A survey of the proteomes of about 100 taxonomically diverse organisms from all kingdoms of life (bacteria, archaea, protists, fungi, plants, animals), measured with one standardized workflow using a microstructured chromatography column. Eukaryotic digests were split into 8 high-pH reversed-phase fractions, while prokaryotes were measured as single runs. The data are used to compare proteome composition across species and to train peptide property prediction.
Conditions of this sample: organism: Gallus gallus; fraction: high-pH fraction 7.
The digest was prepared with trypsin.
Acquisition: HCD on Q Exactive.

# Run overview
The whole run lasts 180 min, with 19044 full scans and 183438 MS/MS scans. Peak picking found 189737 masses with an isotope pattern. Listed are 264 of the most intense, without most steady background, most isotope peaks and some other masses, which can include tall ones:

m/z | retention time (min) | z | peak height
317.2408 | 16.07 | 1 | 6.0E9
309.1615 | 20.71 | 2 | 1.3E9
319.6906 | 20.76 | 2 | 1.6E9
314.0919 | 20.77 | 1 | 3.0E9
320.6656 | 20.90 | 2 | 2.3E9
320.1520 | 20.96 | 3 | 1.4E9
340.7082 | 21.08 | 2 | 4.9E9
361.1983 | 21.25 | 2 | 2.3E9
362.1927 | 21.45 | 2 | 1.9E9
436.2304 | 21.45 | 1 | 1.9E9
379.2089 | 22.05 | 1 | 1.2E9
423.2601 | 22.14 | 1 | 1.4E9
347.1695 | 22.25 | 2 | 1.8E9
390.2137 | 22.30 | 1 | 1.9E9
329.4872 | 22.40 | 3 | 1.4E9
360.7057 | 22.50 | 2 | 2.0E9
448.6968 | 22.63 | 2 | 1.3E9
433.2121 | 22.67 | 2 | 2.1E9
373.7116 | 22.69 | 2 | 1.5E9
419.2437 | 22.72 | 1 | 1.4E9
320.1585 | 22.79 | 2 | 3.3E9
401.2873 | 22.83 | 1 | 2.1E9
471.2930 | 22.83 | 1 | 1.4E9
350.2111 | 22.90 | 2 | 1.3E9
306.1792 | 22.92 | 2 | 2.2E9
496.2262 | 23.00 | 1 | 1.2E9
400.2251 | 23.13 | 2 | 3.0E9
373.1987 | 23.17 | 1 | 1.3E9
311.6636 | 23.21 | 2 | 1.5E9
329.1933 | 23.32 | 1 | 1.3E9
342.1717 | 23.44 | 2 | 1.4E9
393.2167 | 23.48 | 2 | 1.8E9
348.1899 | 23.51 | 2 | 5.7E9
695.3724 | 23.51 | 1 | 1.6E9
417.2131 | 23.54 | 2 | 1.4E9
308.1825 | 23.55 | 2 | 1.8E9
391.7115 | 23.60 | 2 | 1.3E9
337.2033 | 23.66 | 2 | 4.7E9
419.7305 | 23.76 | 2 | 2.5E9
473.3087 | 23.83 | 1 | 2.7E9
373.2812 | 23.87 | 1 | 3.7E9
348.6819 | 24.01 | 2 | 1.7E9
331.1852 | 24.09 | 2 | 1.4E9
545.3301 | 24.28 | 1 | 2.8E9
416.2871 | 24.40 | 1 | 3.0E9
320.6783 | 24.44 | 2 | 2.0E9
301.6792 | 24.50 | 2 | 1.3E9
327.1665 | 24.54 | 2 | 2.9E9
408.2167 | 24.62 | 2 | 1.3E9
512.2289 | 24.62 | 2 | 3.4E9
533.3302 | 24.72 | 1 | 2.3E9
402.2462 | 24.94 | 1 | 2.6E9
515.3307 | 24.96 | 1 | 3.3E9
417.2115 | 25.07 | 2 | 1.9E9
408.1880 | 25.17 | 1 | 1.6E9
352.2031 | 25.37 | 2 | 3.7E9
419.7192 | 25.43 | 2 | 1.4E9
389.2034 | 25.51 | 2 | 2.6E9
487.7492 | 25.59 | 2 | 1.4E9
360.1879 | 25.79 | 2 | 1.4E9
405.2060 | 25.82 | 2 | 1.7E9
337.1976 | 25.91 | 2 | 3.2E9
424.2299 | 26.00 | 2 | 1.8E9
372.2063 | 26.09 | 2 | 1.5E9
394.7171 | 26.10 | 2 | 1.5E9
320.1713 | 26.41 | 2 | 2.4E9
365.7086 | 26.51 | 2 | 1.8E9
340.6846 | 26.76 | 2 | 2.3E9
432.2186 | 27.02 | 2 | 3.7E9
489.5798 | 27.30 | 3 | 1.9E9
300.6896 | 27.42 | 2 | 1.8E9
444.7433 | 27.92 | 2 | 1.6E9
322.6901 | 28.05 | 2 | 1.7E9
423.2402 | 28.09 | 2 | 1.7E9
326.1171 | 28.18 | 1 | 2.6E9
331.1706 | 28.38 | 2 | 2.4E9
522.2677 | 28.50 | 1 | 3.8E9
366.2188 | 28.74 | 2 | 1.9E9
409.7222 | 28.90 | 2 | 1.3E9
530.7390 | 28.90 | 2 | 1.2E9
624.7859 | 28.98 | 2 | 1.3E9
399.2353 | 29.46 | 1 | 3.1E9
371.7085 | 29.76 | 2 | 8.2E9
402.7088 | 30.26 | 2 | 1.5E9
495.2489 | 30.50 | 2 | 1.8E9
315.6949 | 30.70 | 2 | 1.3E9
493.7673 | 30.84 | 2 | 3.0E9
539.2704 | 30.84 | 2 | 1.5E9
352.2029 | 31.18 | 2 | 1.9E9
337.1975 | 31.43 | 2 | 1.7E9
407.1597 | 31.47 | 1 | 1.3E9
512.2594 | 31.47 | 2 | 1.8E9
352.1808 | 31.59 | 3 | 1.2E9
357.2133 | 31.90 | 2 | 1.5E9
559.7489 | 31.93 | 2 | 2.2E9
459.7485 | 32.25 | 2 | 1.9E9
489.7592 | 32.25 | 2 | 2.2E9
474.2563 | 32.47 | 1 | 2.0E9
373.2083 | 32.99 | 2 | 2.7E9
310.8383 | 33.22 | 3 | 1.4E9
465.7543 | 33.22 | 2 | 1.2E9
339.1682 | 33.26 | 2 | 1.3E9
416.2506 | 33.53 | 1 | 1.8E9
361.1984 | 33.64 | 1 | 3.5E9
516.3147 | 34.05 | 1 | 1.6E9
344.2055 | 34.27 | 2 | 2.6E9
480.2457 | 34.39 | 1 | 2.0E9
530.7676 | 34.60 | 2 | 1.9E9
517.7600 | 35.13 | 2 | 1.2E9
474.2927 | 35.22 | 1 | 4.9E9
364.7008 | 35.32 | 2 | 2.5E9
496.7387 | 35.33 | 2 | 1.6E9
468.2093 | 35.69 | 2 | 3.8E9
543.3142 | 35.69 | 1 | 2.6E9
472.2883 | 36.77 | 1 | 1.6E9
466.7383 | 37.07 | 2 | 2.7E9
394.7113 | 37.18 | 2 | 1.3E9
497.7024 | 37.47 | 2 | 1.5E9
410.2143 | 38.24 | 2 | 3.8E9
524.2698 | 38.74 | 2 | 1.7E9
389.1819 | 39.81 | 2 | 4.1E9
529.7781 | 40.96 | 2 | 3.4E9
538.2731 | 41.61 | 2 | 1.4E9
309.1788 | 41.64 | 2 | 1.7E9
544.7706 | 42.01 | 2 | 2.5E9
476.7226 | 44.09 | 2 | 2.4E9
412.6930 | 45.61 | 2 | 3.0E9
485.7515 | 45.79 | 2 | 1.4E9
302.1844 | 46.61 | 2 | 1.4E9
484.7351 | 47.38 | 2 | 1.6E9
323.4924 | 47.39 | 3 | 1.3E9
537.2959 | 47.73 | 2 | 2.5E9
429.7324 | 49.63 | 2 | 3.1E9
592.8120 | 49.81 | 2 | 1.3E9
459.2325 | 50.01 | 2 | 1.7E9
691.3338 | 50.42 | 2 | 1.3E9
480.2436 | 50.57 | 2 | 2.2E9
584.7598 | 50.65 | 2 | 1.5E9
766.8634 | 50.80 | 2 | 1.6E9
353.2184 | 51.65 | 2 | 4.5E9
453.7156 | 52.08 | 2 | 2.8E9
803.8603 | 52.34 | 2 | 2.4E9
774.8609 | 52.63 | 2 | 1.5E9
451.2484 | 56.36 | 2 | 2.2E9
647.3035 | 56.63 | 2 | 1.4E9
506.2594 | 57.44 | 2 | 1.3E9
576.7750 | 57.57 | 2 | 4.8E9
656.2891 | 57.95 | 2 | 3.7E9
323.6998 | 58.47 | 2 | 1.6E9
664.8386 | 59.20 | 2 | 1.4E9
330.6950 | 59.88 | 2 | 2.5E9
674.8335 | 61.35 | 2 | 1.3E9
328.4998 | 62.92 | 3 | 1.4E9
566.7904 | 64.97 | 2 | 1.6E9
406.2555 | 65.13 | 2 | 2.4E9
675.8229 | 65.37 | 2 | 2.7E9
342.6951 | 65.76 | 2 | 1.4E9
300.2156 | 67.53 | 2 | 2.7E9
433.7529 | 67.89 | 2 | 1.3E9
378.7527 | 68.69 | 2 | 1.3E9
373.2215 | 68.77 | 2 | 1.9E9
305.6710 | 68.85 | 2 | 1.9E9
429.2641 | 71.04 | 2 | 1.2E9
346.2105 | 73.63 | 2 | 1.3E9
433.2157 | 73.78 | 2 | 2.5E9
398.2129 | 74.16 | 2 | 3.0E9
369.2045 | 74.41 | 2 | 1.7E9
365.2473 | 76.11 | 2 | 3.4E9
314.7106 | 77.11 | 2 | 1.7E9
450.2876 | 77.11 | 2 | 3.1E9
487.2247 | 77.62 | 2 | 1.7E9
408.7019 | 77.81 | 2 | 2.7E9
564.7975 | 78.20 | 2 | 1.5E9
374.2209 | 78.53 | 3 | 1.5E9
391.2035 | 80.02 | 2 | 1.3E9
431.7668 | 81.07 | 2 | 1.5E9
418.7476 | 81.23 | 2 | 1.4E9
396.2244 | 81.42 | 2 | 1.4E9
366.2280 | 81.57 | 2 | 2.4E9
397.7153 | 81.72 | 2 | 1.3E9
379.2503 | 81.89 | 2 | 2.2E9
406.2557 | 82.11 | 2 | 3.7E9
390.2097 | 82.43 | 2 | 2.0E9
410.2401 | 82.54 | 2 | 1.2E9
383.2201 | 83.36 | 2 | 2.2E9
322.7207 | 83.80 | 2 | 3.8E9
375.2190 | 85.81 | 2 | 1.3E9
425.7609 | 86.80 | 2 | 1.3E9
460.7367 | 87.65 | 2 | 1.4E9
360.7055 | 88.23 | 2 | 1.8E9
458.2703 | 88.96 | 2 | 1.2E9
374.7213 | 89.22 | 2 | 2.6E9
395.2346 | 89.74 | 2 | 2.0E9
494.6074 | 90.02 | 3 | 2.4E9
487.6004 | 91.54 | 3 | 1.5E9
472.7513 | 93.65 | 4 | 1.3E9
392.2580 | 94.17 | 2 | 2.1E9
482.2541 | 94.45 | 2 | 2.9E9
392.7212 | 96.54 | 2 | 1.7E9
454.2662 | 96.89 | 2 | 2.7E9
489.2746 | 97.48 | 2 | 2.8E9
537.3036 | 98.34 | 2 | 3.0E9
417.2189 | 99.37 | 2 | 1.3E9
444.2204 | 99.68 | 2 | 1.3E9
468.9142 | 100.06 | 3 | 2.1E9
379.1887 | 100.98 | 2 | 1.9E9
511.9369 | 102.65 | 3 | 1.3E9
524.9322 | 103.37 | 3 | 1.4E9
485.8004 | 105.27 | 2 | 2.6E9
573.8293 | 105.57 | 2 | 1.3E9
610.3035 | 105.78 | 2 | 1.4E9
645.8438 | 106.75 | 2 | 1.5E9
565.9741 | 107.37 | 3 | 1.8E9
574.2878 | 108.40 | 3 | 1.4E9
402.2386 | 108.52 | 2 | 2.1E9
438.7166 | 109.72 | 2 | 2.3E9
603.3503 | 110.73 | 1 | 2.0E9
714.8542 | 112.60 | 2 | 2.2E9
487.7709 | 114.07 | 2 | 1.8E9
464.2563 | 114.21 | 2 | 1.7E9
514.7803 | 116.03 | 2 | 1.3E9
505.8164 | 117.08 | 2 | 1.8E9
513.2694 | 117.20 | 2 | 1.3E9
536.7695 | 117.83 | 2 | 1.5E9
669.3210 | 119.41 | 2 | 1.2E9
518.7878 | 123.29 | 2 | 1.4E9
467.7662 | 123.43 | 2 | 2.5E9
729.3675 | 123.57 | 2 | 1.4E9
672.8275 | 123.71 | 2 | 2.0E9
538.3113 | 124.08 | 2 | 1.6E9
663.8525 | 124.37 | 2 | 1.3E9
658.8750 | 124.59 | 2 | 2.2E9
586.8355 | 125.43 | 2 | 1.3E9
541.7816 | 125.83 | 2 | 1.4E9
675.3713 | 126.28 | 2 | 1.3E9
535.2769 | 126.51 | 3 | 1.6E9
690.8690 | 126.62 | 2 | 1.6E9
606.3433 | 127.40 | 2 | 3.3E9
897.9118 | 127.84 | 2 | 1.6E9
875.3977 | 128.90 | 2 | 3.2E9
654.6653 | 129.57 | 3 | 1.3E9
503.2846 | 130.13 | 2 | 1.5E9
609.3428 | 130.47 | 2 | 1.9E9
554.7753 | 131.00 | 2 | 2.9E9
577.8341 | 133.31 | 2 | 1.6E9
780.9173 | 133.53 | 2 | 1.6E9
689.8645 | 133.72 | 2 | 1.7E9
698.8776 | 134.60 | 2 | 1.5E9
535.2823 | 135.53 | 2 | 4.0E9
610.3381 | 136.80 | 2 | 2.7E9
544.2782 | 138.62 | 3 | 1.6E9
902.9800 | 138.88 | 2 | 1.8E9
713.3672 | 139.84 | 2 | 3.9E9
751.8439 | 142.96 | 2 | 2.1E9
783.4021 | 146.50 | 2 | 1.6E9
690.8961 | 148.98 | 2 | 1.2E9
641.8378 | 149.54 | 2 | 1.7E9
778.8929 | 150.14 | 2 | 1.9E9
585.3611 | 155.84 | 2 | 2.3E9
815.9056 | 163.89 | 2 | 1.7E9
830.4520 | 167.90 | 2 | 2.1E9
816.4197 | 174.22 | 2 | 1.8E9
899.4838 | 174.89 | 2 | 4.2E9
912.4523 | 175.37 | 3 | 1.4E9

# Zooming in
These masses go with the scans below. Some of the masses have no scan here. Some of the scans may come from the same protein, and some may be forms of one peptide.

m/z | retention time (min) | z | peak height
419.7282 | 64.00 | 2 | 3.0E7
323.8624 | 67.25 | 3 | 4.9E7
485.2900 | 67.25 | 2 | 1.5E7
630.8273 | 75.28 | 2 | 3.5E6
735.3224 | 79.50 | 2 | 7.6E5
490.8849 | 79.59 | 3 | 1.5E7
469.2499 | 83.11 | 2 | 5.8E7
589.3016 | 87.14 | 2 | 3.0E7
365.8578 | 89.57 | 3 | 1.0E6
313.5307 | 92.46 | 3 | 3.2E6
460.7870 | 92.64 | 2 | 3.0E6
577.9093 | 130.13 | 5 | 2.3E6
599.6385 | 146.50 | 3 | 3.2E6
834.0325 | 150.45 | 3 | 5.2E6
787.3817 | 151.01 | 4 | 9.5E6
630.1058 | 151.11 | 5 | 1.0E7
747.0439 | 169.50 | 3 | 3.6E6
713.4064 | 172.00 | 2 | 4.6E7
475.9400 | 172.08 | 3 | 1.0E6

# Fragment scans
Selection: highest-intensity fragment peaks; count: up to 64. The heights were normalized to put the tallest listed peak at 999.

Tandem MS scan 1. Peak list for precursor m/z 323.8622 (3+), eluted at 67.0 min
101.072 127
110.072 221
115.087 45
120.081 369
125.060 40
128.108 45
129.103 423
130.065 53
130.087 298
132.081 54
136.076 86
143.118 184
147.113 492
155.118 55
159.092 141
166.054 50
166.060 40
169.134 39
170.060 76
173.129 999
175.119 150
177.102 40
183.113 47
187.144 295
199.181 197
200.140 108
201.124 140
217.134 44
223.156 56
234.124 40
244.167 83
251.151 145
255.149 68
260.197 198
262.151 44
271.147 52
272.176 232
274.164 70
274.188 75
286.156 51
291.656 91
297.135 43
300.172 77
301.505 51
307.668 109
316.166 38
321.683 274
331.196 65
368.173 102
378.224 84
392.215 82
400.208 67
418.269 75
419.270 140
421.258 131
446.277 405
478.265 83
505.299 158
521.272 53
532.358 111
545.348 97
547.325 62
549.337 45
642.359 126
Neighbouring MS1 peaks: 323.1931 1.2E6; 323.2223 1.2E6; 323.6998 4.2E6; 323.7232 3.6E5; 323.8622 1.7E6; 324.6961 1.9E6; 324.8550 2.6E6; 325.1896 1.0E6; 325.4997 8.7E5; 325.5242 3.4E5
Putative IDs:
#1 TLIHLGSTK, probability 0.99
Assignments: 110.072 = Imm-H; 129.103 = y1-H2O+; 130.087 = y1-NH3+; 147.113 = y1+; 187.144 = a2+; 321.683 = y6++; 378.224 = y7++; 392.215 = y4+; 421.258 = IHLG internal; 505.299 = y5+; 642.359 = y6+

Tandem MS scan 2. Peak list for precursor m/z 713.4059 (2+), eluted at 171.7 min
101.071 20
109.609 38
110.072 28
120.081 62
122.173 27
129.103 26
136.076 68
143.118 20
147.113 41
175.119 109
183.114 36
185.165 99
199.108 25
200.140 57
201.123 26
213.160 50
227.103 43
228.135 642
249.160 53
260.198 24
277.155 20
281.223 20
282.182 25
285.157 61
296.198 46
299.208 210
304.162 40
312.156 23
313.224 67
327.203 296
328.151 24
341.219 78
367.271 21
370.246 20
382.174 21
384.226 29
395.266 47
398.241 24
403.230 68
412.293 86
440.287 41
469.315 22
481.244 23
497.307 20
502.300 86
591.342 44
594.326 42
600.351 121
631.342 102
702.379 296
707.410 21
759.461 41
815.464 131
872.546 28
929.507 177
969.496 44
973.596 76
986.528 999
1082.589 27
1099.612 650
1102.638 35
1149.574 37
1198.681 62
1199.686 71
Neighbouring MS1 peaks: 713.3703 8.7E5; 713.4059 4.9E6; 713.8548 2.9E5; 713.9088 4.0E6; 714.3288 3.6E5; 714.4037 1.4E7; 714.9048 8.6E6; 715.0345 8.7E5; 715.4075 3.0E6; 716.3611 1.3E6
Putative IDs:
#1 GGLVLGNLAEVVER, probability 0.99
Assignments: 175.119 = y1+; 185.165 = LV-CO internal; 200.140 = a3+; 213.160 = LV internal; 228.135 = b3+; 285.157 = LGN internal; 299.208 = a4+; 304.162 = y2+; 327.203 = b4+; 384.226 = VLGN internal; 398.241 = LGNL internal; 403.230 = y3+; 412.293 = a5+; 440.287 = b5+; 469.315 = a6+; 497.307 = b6+; 502.300 = y4+; 594.326 = b7-NH3+; 631.342 = y5+; 702.379 = y6+; 707.410 = b8-NH3+; 815.464 = y7+; 929.507 = y8+; 969.496 = y9-NH3+; 986.528 = y9+; 1082.589 = y10-NH3+; 1099.612 = y10+; 1198.681 = y11+
Likely interfering peptide: LDPETLESLGLIK (2+), giving 147.113 = y1+; 260.198 = y2+; 759.461 = y7+; 872.546 = y8+; 973.596 = y9+; 1102.638 = y10+; 1199.686 = y11+

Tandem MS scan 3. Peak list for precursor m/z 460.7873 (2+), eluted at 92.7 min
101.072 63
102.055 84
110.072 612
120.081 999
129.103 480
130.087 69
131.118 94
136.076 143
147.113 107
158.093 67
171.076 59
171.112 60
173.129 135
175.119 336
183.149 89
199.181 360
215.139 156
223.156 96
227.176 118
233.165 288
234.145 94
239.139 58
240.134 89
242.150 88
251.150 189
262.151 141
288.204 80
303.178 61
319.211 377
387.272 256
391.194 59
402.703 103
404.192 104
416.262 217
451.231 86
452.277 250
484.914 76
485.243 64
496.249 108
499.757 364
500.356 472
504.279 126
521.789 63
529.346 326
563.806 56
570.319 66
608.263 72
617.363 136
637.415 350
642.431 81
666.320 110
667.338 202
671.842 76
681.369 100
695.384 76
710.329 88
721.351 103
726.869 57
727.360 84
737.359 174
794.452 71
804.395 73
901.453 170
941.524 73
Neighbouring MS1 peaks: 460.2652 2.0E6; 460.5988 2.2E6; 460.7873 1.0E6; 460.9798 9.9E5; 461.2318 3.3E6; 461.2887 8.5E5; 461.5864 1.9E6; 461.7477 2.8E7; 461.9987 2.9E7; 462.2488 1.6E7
Putative IDs:
#1 ST[-18.0106]LHLVLR, probability 0.40
#2 S[-18.0106]TLHLVLR, probability 0.35
#3 S[-18.0106]TLHLVIR, probability 0.10
Assignments, assuming the first: 110.072 = Imm-H; 158.093 = y1-NH3+; 171.076 = b2+; 175.119 = y1+; 288.204 = y2+; 319.211 = y5++; 387.272 = y3+; 452.277 = prec-NH3++; 500.356 = y4+; 637.415 = y5+

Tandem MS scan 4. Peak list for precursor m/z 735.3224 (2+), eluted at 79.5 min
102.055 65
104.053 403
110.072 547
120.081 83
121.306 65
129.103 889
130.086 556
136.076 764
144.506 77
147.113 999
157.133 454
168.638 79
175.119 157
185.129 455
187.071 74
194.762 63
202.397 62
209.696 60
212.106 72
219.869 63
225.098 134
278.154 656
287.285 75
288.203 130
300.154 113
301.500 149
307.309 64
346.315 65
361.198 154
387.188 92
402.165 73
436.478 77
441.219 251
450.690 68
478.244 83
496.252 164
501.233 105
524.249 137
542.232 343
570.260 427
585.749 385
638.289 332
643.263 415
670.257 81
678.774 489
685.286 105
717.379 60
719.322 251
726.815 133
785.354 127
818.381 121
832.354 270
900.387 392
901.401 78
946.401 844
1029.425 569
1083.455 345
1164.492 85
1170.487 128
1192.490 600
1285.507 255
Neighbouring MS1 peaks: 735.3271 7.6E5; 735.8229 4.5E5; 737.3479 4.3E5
Putative IDs:
#1 LADSHNFDEYMK, probability 0.99
Assignments: 102.055 = Imm-E; 104.053 = Imm-M; 110.072 = Imm-H; 120.081 = Imm-F; 129.103 = y1-H2O+; 130.086 = y1-NH3+; 136.076 = Imm-Y; 147.113 = y1+; 157.133 = a2+; 185.129 = b2+; 187.071 = AD internal; 225.098 = SH internal; 278.154 = y2+; 300.154 = b3+; 387.188 = b4+; 441.219 = y3+; 450.690 = b8++; 496.252 = a5+; 524.249 = b5+; 542.232 = y8++; 570.260 = y4+; 585.749 = y9++; 638.289 = b6+; 643.263 = y10++; 678.774 = y11++; 685.286 = y5+; 726.815 = prec-NH3++; 785.354 = b7+; 832.354 = y6+; 900.387 = b8+; 946.401 = y7+; 1029.425 = b9+; 1083.455 = y8+; 1164.492 = a10+; 1170.487 = y9+; 1192.490 = b10+; 1285.507 = y10+

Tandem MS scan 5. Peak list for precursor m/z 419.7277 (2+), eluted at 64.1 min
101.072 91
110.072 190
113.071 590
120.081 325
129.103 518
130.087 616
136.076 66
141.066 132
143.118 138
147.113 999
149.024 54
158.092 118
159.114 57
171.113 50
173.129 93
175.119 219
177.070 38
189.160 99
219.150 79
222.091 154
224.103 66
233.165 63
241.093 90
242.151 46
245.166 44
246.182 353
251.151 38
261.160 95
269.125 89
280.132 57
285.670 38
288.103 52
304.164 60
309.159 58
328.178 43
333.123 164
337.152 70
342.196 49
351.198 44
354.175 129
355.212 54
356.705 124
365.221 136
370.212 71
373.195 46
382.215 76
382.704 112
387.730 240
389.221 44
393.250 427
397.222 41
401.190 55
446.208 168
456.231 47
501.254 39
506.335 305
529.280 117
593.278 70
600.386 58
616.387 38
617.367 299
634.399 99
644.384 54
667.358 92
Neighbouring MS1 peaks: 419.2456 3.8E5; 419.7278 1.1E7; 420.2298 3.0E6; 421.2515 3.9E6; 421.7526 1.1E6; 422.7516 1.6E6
Putative IDs:
#1 GM[+15.9949]QIFVK, probability 0.99
Assignments: 101.072 = Imm-Q; 120.081 = Imm-F; 129.103 = y1-H2O+; 130.087 = y1-NH3+; 141.066 = b2-CH4SO+; 147.113 = y1+; 177.070 = a2+; 233.165 = IF-CO internal; 242.151 = QI internal; 246.182 = y2+; 261.160 = IF internal; 269.125 = b3-CH4SO+; 333.123 = b3+; 382.704 = y6-NH3++; 387.730 = prec-CH4SO++; 389.221 = QIF internal; 393.250 = y3+; 446.208 = b4+; 506.335 = y4+; 529.280 = b5-CH4SO+; 593.278 = b5+; 617.367 = y5-NH3+; 634.399 = y5+

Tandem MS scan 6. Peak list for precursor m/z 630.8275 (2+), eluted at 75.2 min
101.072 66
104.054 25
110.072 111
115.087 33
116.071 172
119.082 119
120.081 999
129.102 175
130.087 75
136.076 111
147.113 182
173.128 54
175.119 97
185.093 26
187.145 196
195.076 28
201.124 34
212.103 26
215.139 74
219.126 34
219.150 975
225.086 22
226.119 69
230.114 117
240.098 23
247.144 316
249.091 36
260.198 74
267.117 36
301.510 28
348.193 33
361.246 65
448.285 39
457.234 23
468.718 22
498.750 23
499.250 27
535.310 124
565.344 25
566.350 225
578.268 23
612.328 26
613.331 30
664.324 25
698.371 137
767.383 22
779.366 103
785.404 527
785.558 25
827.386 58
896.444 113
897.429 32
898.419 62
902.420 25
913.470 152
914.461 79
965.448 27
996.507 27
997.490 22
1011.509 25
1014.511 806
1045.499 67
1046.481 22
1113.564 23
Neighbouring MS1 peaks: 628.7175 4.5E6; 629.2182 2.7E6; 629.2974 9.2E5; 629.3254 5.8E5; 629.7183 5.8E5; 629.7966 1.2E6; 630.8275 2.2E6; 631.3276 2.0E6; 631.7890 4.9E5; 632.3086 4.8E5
Putative IDs:
#1 FVTQSYSSTLK, probability 0.99
Assignments: 101.072 = Imm-Q; 120.081 = Imm-F; 129.102 = y1-H2O+; 130.087 = y1-NH3+; 136.076 = Imm-Y; 147.113 = y1+; 173.128 = VT-CO internal; 187.145 = TL-CO internal; 201.124 = VT internal; 212.103 = TQ-H2O internal; 215.139 = TL internal; 219.150 = a2+; 230.114 = TQ internal; 247.144 = b2+; 260.198 = y2+; 348.193 = b3+; 361.246 = y3+; 448.285 = y4+; 457.234 = y8++; 498.750 = y9-H2O++; 499.250 = y9-NH3++; 535.310 = y5+; 698.371 = y6+; 767.383 = y7-H2O+; 785.404 = y7+; 896.444 = y8-NH3+; 913.470 = y8+; 996.507 = y9-H2O+; 997.490 = y9-NH3+; 1014.511 = y9+; 1113.564 = y10+

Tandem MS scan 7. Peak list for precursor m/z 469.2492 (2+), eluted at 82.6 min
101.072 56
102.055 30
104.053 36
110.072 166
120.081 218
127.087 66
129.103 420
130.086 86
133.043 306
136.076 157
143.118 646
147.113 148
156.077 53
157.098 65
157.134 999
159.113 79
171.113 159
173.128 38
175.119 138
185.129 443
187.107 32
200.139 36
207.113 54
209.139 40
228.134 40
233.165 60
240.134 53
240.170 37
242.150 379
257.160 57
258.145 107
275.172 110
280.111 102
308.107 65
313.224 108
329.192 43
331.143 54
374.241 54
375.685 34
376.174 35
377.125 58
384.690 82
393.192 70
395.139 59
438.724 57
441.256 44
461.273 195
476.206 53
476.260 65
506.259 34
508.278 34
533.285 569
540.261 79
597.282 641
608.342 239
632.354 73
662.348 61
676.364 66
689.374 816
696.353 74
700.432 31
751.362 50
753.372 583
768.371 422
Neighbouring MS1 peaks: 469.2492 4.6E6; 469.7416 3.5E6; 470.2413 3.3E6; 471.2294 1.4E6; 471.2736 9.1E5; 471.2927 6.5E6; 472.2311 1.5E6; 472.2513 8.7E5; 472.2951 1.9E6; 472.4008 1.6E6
Putative IDs:
#1 ALGVGFAM[+15.9949]R, probability 0.99
Assignments: 104.053 = Imm-M; 120.081 = Imm-F; 157.134 = a2+; 175.119 = y1+; 185.129 = b2+; 242.150 = b3+; 329.192 = y3-CH4SO+; 393.192 = y3+; 476.260 = y4-CH4SO+; 533.285 = y5-CH4SO+; 540.261 = y4+; 597.282 = y5+; 632.354 = y6-CH4SO+; 689.374 = y7-CH4SO+; 696.353 = y6+; 753.372 = y7+

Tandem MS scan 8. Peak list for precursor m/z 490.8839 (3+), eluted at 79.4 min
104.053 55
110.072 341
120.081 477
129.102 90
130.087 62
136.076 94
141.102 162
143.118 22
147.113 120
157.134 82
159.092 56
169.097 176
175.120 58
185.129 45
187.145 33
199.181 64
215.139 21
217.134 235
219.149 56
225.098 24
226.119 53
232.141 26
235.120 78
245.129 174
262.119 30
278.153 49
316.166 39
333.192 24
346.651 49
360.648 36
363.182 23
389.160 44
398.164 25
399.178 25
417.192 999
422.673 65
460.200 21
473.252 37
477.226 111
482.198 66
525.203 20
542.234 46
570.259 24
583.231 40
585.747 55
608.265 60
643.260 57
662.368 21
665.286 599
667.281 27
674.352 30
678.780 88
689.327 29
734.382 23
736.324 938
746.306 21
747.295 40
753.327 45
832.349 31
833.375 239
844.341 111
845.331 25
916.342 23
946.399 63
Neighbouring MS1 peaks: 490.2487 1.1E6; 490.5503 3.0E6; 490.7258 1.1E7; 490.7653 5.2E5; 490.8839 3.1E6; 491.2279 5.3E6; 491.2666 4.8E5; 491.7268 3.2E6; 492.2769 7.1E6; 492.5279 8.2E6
Putative IDs:
#1 LADSHNFDEYMK isolated at M+1, probability 0.99
Assignments: 104.053 = Imm-M; 110.072 = Imm-H; 120.081 = Imm-F; 129.102 = y1-H2O+; 130.087 = y1-NH3+; 136.076 = Imm-Y; 147.113 = y1+; 157.134 = a2+; 185.129 = b2+; 278.153 = y2+; 399.178 = HNF internal; 542.234 = y8++; 570.259 = y4+; 585.747 = y9++; 643.260 = y10++; 667.281 = y5-H2O+; 678.780 = y11++; 832.349 = y6+; 946.399 = y7+

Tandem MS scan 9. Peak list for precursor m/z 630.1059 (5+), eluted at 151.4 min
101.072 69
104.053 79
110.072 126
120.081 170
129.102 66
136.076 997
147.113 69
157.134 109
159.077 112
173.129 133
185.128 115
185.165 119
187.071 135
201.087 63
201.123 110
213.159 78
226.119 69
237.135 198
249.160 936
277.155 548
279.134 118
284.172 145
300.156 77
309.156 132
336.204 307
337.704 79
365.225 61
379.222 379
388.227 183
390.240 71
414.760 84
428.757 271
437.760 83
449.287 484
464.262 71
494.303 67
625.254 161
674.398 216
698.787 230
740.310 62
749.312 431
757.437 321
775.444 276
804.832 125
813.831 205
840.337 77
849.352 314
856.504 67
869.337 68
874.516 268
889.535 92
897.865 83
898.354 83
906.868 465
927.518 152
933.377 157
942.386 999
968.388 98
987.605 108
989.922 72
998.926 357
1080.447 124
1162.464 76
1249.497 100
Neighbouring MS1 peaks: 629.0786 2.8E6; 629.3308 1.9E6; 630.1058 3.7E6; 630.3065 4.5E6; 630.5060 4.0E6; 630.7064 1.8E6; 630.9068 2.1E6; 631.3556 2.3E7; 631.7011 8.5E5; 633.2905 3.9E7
Putative IDs:
#1 VHVLPQTVLYIADAETFSGHEEC[+57.0215]HEHK, probability 0.99
Assignments: 101.072 = Imm-Q; 110.072 = Imm-H; 120.081 = Imm-F; 129.102 = y1-H2O+; 136.076 = Imm-Y; 147.113 = y1+; 157.134 = IA-CO internal; 159.077 = AD-CO internal; 173.129 = TV-CO internal; 185.128 = IA internal; 185.165 = VL-CO internal; 187.071 = AD internal; 201.087 = AE internal; 201.123 = TV internal; 213.159 = VL internal; 226.119 = PQ internal; 237.135 = b2+; 249.160 = LY-CO internal; 277.155 = LY internal; 284.172 = y2+; 300.156 = IAD internal; 336.204 = b3+; 337.704 = b6++; 379.222 = b7-H2O++; 388.227 = b7++; 390.240 = LYI internal; 428.757 = b8-H2O++; 437.760 = b8++; 449.287 = b4+; 494.303 = b9++; 625.254 = y10++; 674.398 = b6+; 698.787 = y11++; 740.310 = y12-H2O++; 749.312 = y12++; 757.437 = b7-H2O+; 775.444 = b7+; 804.832 = y13-H2O++; 813.831 = y13++; 840.337 = y14-H2O++; 849.352 = y14++; 856.504 = b8-H2O+; 874.516 = b8+; 897.865 = y15-H2O++; 898.354 = y15-NH3++; 906.868 = y15++; 933.377 = y16-H2O++; 942.386 = y16++; 968.388 = y7+; 987.605 = b9+; 989.922 = y17-H2O++; 998.926 = y17++; 1080.447 = y18++; 1162.464 = y9+; 1249.497 = y10+

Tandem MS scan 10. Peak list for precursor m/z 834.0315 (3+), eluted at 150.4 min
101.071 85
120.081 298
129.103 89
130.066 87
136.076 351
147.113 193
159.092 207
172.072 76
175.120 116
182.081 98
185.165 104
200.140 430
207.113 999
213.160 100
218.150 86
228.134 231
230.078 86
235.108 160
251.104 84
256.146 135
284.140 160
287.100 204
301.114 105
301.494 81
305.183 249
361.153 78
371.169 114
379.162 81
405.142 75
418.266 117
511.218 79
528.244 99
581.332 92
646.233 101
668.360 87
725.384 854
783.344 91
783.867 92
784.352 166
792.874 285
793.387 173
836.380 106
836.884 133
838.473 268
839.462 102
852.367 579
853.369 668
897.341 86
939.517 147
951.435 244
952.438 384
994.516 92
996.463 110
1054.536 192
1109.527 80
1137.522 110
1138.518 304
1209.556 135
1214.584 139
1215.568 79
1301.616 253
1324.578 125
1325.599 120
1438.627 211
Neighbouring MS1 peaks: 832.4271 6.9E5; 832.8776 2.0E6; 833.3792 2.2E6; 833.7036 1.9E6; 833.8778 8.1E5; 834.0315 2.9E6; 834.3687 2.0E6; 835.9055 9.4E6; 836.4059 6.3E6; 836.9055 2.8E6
Putative IDs:
#1 GNDYSQYSPWSC[+57.0215]DTIGSYIGTK isolated at M+1, probability 0.99
Assignments: 101.071 = Imm-Q; 129.103 = y1-H2O+; 136.076 = Imm-Y; 147.113 = y1+; 159.092 = Imm-W; 172.072 = b2+; 287.100 = b3+; 305.183 = y3+; 361.153 = YSQ-H2O internal; 379.162 = YSQ internal; 418.266 = y4+; 581.332 = y5+; 646.233 = PWSC[+57.0215]D internal; 668.360 = y6+; 725.384 = y7+; 783.867 = y14-H2O++; 784.352 = y14-NH3++; 792.874 = y14++; 836.380 = y15++; 836.884 = y15++ isotope; 838.473 = y8+; 897.341 = b8-H2O+; 939.517 = y9+; 1054.536 = y10+; 1214.584 = y11+; 1301.616 = y12+

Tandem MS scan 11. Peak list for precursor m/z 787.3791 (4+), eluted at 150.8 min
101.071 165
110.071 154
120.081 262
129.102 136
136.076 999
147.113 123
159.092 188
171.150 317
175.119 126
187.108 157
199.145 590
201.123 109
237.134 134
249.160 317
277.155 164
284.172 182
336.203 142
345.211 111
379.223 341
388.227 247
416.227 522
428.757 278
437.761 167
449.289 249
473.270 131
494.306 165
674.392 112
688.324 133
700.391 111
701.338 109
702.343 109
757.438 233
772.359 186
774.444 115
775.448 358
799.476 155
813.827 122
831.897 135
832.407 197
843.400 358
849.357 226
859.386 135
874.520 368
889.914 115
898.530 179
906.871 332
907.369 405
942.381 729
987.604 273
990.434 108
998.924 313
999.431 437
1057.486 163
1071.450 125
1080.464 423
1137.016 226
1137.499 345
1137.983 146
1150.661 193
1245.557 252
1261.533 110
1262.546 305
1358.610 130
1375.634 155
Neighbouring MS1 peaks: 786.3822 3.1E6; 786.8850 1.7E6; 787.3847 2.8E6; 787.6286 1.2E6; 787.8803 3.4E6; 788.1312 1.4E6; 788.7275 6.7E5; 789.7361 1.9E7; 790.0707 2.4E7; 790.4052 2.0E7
The same neutral mass as scan 9, at another charge. The peaks in common include scan 9's y1+, y2+, y13++, y14++, y15++, y16++, y17++ and y18++.
Putative IDs:
#1 VHVLPQTVLYIADAETFSGHEEC[+57.0215]HEHK, probability 0.99
Assignments: 101.071 = Imm-Q; 110.071 = Imm-H; 120.081 = Imm-F; 129.102 = y1-H2O+; 136.076 = Imm-Y; 147.113 = y1+; 201.123 = TV internal; 237.134 = b2+; 249.160 = LY-CO internal; 277.155 = LY internal; 284.172 = y2+; 336.203 = b3+; 379.223 = b7-H2O++; 388.227 = b7++; 428.757 = b8-H2O++; 437.761 = b8++; 449.289 = b4+; 494.306 = b9++; 674.392 = b6+; 757.438 = b7-H2O+; 775.448 = b7+; 813.827 = y13++; 849.357 = y14++; 874.520 = b8+; 906.871 = y15++; 907.369 = y15++ isotope; 942.381 = y16++; 987.604 = b9+; 998.924 = y17++; 999.431 = y17++ isotope; 1071.450 = y18-H2O++; 1080.464 = y18++; 1137.016 = y19++; 1150.661 = b10+

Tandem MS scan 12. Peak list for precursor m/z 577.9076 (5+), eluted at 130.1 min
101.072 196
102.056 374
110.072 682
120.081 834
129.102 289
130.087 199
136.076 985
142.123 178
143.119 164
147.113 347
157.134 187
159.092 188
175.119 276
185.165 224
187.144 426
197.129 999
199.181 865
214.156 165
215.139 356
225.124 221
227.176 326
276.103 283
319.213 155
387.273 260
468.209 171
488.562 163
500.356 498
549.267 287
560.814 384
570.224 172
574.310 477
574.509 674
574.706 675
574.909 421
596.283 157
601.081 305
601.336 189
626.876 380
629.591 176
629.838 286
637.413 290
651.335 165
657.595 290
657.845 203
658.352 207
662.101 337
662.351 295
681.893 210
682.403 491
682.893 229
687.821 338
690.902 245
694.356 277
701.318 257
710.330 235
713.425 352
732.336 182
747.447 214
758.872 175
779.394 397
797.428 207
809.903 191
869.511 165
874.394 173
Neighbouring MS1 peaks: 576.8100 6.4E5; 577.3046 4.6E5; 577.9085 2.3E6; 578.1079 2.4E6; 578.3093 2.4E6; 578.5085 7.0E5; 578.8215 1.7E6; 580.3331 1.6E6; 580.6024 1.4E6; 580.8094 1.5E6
Putative IDs:
#1 QLEDGRTLSDYNIQK[+57.0215]ESTLHLVLR, probability 0.30
Assignments: 101.072 = a1+; 102.056 = Imm-E; 110.072 = Imm-H; 136.076 = Imm-Y; 175.119 = y1+; 214.156 = a2+; 225.124 = b2-NH3+; 319.213 = y5++; 387.273 = y3+; 468.209 = b4-H2O+; 500.356 = y4+; 549.267 = b10-H2O++; 574.310 = prec-H2O^5; 574.509 = prec-NH3^5; 574.706 = prec-NH3^5 isotope; 574.909 = prec-NH3^5 2nd isotope; 626.876 = y10++; 637.413 = y5+; 658.352 = y16+++; 681.893 = y11-H2O++; 687.821 = b12-H2O++; 690.902 = y11++; 747.447 = y12++

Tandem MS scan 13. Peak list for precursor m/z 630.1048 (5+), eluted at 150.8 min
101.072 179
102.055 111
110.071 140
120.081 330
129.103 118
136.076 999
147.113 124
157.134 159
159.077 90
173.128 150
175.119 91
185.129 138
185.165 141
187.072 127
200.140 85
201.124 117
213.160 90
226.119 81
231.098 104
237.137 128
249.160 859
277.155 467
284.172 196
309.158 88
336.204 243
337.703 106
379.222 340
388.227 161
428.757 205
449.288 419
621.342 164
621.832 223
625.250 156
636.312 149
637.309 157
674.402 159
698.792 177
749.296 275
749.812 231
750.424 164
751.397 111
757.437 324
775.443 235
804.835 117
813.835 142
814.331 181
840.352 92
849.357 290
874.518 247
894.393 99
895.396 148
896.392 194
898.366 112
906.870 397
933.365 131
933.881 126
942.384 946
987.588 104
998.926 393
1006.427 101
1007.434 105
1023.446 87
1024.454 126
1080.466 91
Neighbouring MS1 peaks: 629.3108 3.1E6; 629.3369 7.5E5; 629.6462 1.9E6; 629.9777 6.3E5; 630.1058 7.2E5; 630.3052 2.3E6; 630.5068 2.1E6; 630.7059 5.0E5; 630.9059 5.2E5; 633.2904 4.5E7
The same neutral mass as scan 11, in a different charge state and at about the same time. The peaks in common include scan 11's y1+, y2+, y13++, y14++, y15++, y16++, y17++ and y18++.
Putative IDs:
#1 VHVLPQTVLYIADAETFSGHEEC[+57.0215]HEHK, probability 0.99
Assignments: 101.072 = Imm-Q; 102.055 = Imm-E; 110.071 = Imm-H; 120.081 = Imm-F; 129.103 = y1-H2O+; 136.076 = Imm-Y; 147.113 = y1+; 157.134 = IA-CO internal; 159.077 = AD-CO internal; 173.128 = TV-CO internal; 185.129 = IA internal; 185.165 = VL-CO internal; 187.072 = AD internal; 201.124 = TV internal; 213.160 = VL internal; 226.119 = PQ internal; 231.098 = ET internal; 237.137 = b2+; 249.160 = LY-CO internal; 277.155 = LY internal; 284.172 = y2+; 336.204 = b3+; 337.703 = b6++; 379.222 = b7-H2O++; 388.227 = b7++; 428.757 = b8-H2O++; 449.288 = b4+; 625.250 = y10++; 674.402 = b6+; 698.792 = y11++; 757.437 = b7-H2O+; 775.443 = b7+; 804.835 = y13-H2O++; 813.835 = y13++; 814.331 = y13++ isotope; 840.352 = y14-H2O++; 849.357 = y14++; 874.518 = b8+; 898.366 = y15-NH3++; 906.870 = y15++; 933.881 = y16-NH3++; 942.384 = y16++; 987.588 = b9+; 998.926 = y17++; 1080.466 = y18++

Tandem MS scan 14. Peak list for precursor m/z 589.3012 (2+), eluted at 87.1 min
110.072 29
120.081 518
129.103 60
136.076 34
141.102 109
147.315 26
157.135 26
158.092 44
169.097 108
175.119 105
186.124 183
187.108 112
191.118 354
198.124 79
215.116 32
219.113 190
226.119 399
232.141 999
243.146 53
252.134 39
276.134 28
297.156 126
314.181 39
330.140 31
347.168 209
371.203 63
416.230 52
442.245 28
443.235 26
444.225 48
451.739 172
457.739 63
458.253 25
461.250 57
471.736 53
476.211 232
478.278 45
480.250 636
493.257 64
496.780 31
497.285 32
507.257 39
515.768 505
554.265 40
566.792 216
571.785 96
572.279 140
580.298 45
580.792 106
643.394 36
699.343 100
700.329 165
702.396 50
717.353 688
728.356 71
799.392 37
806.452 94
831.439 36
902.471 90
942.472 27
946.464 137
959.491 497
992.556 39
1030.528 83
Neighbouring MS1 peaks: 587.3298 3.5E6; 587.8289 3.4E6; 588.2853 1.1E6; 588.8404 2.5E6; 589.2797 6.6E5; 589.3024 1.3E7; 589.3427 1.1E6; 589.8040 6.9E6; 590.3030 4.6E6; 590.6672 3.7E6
Putative IDs:
#1 FAGK[+57.0215]QLEDGR, probability 0.90
Assignments: 120.081 = Imm-F; 158.092 = y1-NH3+; 175.119 = y1+; 191.118 = a2+; 215.116 = y2-NH3+; 219.113 = b2+; 232.141 = y2+; 243.146 = GK[+57.0215] internal; 276.134 = b3+; 314.181 = K[+57.0215]Q internal; 330.140 = y3-NH3+; 347.168 = y3+; 371.203 = GK[+57.0215]Q internal; 442.245 = AGK[+57.0215]Q internal; 444.225 = b4-NH3+; 451.739 = y7++; 461.250 = b4+; 471.736 = y8-NH3++; 476.211 = y4+; 480.250 = y8++; 507.257 = y9-NH3++; 515.768 = y9++; 572.279 = b5-NH3+; 580.298 = prec-H2O++; 580.792 = prec-NH3++; 699.343 = y6-H2O+; 700.329 = y6-NH3+; 702.396 = b6+; 717.353 = y6+; 831.439 = b7+; 902.471 = y7+; 942.472 = y8-NH3+; 946.464 = b8+; 959.491 = y8+; 1030.528 = y9+

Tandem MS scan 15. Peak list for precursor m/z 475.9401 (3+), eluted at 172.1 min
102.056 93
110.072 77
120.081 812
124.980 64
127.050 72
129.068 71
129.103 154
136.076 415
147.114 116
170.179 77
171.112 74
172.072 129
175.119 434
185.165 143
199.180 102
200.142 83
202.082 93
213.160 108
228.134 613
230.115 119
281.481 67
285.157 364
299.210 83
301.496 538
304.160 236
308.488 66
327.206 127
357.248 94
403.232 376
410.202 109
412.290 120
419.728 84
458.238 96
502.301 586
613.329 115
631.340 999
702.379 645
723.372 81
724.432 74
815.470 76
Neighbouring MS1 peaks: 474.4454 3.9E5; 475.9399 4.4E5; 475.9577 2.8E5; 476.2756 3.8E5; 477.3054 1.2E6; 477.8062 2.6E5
Same neutral mass as scan 2, at another charge and at about the same time. The peaks in common include scan 2's b4+, y1+, y2+, y3+, y4+, y5+, y6+ and y7+.
Putative IDs:
#1 GGLVLGNLAEVVER, probability 0.99
Assignments: 102.056 = Imm-E; 171.112 = GL internal; 172.072 = GN internal; 175.119 = y1+; 185.165 = LV-CO internal; 200.142 = a3+; 213.160 = LV internal; 228.134 = b3+; 285.157 = LGN internal; 299.210 = a4+; 304.160 = y2+; 327.206 = b4+; 403.232 = y3+; 502.301 = y4+; 613.329 = y5-H2O+; 631.340 = y5+; 702.379 = y6+; 724.432 = b8+; 815.470 = y7+

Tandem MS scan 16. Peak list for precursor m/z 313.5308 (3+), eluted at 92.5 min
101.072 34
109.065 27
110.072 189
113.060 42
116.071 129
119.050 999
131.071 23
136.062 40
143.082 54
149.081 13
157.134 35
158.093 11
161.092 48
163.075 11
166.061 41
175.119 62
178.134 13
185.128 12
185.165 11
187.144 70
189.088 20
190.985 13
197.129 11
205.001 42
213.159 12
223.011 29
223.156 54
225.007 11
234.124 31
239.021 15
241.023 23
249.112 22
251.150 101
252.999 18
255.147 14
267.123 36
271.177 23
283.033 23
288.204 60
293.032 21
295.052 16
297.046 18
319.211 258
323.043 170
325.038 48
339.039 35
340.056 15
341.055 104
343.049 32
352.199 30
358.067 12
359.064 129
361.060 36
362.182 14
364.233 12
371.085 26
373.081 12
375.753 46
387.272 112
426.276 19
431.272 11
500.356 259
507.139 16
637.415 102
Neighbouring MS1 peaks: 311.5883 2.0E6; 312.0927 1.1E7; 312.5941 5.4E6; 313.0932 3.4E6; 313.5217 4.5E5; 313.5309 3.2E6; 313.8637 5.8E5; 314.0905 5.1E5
Putative IDs:
#1 STLHLVLR, probability 0.60
#2 STLHLVIR, probability 0.30
#3 STIHLVLR, probability 0.10
Mass alone cannot separate the I and L versions.
Assignments, assuming the first: 110.072 = Imm-H; 158.093 = y1-NH3+; 161.092 = a2+; 175.119 = y1+; 189.088 = b2+; 271.177 = y2-NH3+; 288.204 = y2+; 319.211 = y5++; 352.199 = TLH internal; 364.233 = LHL internal; 375.753 = y6++; 387.272 = y3+; 426.276 = y7++; 500.356 = y4+; 637.415 = y5+

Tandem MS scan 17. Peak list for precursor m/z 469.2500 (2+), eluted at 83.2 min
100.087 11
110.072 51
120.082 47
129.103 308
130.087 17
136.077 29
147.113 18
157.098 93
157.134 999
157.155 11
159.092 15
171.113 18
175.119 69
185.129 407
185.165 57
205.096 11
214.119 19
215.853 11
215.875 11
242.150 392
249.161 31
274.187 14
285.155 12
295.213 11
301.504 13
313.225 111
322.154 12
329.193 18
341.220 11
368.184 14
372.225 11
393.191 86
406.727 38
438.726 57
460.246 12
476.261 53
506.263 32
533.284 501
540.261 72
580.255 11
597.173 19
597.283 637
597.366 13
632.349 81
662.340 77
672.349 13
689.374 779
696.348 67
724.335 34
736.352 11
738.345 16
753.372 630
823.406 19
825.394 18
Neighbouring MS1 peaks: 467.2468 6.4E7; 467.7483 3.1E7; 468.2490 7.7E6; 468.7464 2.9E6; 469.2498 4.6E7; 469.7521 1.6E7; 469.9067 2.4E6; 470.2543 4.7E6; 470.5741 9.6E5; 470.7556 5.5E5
The same precursor as scan 7. Shared peaks include scan 7's b2+, b3+, y1+, y3+, y4+, y5+, y6+ and y7+.
Putative IDs:
#1 ALGVGFAM[+15.9949]R, probability 0.99
Assignments: 120.082 = Imm-F; 129.103 = GV-CO internal; 157.098 = GV internal; 157.134 = a2+; 171.113 = LG internal; 175.119 = y1+; 185.129 = b2+; 205.096 = GF internal; 214.119 = GVG internal; 242.150 = b3+; 313.225 = a4+; 322.154 = y2+; 329.193 = y3-CH4SO+; 341.220 = b4+; 393.191 = y3+; 460.246 = prec-H2O++; 476.261 = y4-CH4SO+; 533.284 = y5-CH4SO+; 540.261 = y4+; 580.255 = y5-NH3+; 597.283 = y5+; 632.349 = y6-CH4SO+; 689.374 = y7-CH4SO+; 696.348 = y6+; 736.352 = y7-NH3+; 753.372 = y7+

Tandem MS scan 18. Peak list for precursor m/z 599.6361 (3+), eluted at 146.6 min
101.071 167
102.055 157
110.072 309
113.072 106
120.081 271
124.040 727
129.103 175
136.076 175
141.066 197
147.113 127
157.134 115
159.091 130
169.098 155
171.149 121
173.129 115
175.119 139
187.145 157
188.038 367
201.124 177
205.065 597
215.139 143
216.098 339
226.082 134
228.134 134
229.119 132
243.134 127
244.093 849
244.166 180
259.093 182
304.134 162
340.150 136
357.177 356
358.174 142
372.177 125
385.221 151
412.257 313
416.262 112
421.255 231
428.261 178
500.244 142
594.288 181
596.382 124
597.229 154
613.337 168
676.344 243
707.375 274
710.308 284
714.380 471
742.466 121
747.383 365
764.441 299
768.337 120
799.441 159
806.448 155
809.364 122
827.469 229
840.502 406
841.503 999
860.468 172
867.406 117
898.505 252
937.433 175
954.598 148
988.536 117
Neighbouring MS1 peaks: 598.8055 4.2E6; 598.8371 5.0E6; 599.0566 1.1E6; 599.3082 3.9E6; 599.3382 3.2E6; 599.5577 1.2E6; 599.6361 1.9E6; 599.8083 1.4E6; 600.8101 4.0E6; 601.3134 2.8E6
Putative IDs:
#1 EHDSQIVQIAMEAGLR, probability 0.99
Assignments: 101.071 = Imm-Q; 102.055 = a1+; 110.072 = Imm-H; 175.119 = y1+; 226.082 = b4-H2O++; 416.262 = y4+; 597.229 = b5+; 676.344 = y6+; 710.308 = b6+; 747.383 = y7+; 860.468 = y8+; 937.433 = b8+; 988.536 = y9+

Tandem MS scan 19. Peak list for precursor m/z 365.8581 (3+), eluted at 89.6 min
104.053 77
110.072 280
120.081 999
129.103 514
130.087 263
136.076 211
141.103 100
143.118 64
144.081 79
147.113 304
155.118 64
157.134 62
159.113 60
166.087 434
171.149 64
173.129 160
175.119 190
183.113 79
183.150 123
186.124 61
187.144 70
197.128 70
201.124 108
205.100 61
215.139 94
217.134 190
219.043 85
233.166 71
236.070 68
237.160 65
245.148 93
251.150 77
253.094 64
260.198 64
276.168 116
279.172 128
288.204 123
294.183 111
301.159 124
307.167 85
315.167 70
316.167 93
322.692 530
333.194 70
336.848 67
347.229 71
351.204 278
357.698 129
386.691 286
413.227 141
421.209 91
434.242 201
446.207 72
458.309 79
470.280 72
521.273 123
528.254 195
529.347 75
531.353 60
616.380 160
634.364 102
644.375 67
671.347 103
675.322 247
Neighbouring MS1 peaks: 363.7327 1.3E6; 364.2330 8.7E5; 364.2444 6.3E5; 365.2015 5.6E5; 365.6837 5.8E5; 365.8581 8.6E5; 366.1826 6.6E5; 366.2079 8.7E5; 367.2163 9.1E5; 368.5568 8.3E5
Putative IDs: unassigned

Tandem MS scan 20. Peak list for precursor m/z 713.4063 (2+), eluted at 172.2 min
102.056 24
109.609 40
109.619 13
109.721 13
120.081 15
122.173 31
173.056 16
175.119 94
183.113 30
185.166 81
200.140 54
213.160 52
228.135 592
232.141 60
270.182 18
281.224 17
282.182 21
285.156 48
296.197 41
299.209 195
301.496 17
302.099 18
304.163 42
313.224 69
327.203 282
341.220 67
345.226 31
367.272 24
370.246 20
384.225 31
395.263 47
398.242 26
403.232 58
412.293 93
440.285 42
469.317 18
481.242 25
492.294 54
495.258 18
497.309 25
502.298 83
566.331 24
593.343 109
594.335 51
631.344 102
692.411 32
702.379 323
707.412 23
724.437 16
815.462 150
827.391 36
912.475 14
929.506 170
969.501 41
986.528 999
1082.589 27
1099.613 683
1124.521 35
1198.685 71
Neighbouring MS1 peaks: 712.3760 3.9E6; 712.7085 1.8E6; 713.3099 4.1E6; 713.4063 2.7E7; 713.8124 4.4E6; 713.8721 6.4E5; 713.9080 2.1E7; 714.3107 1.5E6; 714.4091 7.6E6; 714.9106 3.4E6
Same neutral mass as scan 15, at another charge and at about the same time. Recurring here: that scan's b8+, y1+, y2+, y3+, y4+, y5+, y6+ and y7+.
Putative IDs:
#1 GGLVLGNLAEVVER, probability 0.99
Assignments: 102.056 = Imm-E; 175.119 = y1+; 185.166 = LV-CO internal; 200.140 = a3+; 213.160 = LV internal; 228.135 = b3+; 270.182 = GLV internal; 285.156 = LGN internal; 299.209 = a4+; 304.163 = y2+; 327.203 = b4+; 384.225 = VLGN internal; 398.242 = LGNL internal; 403.232 = y3+; 412.293 = a5+; 440.285 = b5+; 469.317 = a6+; 497.309 = b6+; 502.298 = y4+; 593.343 = b7-H2O+; 631.344 = y5+; 702.379 = y6+; 707.412 = b8-NH3+; 724.437 = b8+; 815.462 = y7+; 912.475 = y8-NH3+; 929.506 = y8+; 969.501 = y9-NH3+; 986.528 = y9+; 1082.589 = y10-NH3+; 1099.613 = y10+; 1198.685 = y11+

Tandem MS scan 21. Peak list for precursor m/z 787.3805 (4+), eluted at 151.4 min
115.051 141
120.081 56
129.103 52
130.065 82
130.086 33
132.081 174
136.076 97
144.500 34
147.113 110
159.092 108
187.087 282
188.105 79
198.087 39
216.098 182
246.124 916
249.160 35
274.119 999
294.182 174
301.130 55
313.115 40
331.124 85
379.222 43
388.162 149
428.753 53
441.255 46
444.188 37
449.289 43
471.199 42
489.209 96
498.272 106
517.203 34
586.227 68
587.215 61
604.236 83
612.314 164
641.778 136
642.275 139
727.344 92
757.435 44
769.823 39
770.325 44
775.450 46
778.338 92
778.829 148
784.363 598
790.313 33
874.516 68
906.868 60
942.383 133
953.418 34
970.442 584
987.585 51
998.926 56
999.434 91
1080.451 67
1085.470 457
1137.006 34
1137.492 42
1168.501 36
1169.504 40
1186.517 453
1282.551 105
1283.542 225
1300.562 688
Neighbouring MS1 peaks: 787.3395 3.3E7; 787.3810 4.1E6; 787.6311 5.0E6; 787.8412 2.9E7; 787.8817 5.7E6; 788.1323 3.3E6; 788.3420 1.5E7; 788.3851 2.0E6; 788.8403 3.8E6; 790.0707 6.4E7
Same neutral mass as scan 9, at another charge and at about the same time. Recurring here: that scan's b7+, b8+, b9+, y1+, y15++, y16++, y17++ and y18++.
Putative IDs:
#1 VHVLPQTVLYIADAETFSGHEEC[+57.0215]HEHK, probability 0.90
Assignments: 120.081 = Imm-F; 129.103 = y1-H2O+; 130.086 = y1-NH3+; 136.076 = Imm-Y; 147.113 = y1+; 379.222 = b7-H2O++; 388.162 = y9+++; 428.753 = b8-H2O++; 449.289 = b4+; 757.435 = b7-H2O+; 775.450 = b7+; 874.516 = b8+; 906.868 = y15++; 942.383 = y16++; 987.585 = b9+; 998.926 = y17++; 999.434 = y17++ isotope; 1080.451 = y18++; 1137.006 = y19++; 1186.517 = y20++

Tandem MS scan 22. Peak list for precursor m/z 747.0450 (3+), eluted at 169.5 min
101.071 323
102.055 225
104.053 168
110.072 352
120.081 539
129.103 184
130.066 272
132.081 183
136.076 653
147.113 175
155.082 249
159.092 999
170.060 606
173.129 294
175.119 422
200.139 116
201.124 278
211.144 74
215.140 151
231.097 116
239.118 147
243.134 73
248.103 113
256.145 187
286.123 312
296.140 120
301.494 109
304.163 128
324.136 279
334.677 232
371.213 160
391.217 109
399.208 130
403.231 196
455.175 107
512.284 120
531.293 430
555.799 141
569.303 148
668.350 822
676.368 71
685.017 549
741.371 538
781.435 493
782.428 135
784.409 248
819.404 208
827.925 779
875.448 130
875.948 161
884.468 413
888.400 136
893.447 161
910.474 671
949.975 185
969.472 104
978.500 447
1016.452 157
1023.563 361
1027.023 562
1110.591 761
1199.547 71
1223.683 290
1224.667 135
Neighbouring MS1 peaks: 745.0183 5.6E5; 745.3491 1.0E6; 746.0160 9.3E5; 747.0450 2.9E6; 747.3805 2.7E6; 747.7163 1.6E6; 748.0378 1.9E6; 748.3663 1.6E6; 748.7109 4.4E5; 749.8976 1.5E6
Putative IDs:
#1 WPGMISSEQLSLELHQVER, probability 0.99
Assignments: 101.071 = Imm-Q; 102.055 = Imm-E; 104.053 = Imm-M; 110.072 = Imm-H; 155.082 = PG internal; 159.092 = Imm-W; 173.129 = IS-CO internal; 175.119 = y1+; 201.124 = IS internal; 215.140 = LE-CO internal; 243.134 = LE internal; 256.145 = a2+; 286.123 = PGM internal; 304.163 = y2+; 334.677 = y5++; 391.217 = y6++; 399.208 = PGMI internal; 403.231 = y3+; 512.284 = y8++; 531.293 = y4+; 555.799 = y9++; 668.350 = y5+; 676.368 = y11++; 685.017 = y18+++; 741.371 = prec-NH3+++; 781.435 = y6+; 784.409 = y13++; 819.404 = y14-NH3++; 827.925 = y14++; 875.948 = y15-NH3++; 884.468 = y15++; 888.400 = b8+; 893.447 = y7-NH3+; 910.474 = y7+; 978.500 = y17++; 1016.452 = b9+; 1023.563 = y8+; 1027.023 = y18++; 1110.591 = y9+; 1199.547 = b11-NH3+; 1223.683 = y10+

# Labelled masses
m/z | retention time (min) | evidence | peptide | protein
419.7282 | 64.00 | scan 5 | GM[+15.9949]QIFVK | UBB (or a close relative)
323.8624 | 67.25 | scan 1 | TLIHLGSTK | FIST C-domain domain-containing protein (Q5ZLD9)
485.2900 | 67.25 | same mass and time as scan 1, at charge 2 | TLIHLGSTK | FIST C-domain domain-containing protein (Q5ZLD9)
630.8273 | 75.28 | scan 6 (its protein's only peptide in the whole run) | FVTQSYSSTLK | FBXL8 (rests on one peptide)
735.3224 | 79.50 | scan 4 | LADSHNFDEYMK | FABP7
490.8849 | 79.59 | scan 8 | LADSHNFDEYMK isolated at M+1 | FABP7
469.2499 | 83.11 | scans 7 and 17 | ALGVGFAM[+15.9949]R | FABP7
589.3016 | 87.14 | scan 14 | FAGK[+57.0215]QLEDGR | UBB (or a close relative)
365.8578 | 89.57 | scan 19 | unassigned | -
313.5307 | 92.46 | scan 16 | STLHLVLR (I or L uncertain) | UBB (or a close relative)
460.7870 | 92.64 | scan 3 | ST[-18.0106]LHLVLR (site uncertain) | UBB (or a close relative)
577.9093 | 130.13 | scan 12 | QLEDGRTLSDYNIQK[+57.0215]ESTLHLVLR (only a guess) | UBB (or a close relative), if the peptide is right
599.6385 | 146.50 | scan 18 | EHDSQIVQIAMEAGLR | RC3H1
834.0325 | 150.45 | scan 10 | GNDYSQYSPWSC[+57.0215]DTIGSYIGTK isolated at M+1 | RC3H1
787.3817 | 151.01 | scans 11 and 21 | VHVLPQTVLYIADAETFSGHEEC[+57.0215]HEHK | FIST C-domain domain-containing protein (Q5ZLD9)
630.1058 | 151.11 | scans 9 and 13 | VHVLPQTVLYIADAETFSGHEEC[+57.0215]HEHK | FIST C-domain domain-containing protein (Q5ZLD9)
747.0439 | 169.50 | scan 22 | WPGMISSEQLSLELHQVER | RC3H1
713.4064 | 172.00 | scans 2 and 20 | GGLVLGNLAEVVER | FIST C-domain domain-containing protein (Q5ZLD9)
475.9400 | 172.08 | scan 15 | GGLVLGNLAEVVER | FIST C-domain domain-containing protein (Q5ZLD9)

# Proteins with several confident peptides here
- Scans 1, 2, 9, 11, 13, 15, 20 and 21: 3 peptides of FIST C-domain domain-containing protein (RCJMB04_6j20, Q5ZLD9). These scans cover residues 7-20, 81-107 and 381-389 of its 393 residues.
- Scans 3, 5, 14 and 16: 3 peptides of Polyubiquitin-B (UBB, P0CG62). These scans cover residues 45-54, 65-72 and 76-82 of its 305 residues. Each could also come from a close relative. Scan 12 may belong here too.
- Scans 4, 7, 8 and 17: 2 peptides of Fatty acid-binding protein, brain (FABP7, Q05423). These scans cover residues 11-31 of its 132 residues.
- Scans 10, 18 and 22: 3 peptides of Roquin-1 (RC3H1, Q5TC82, Homo sapiens). These scans cover residues 282-297, 804-825 and 1016-1034 of its 1133 residues.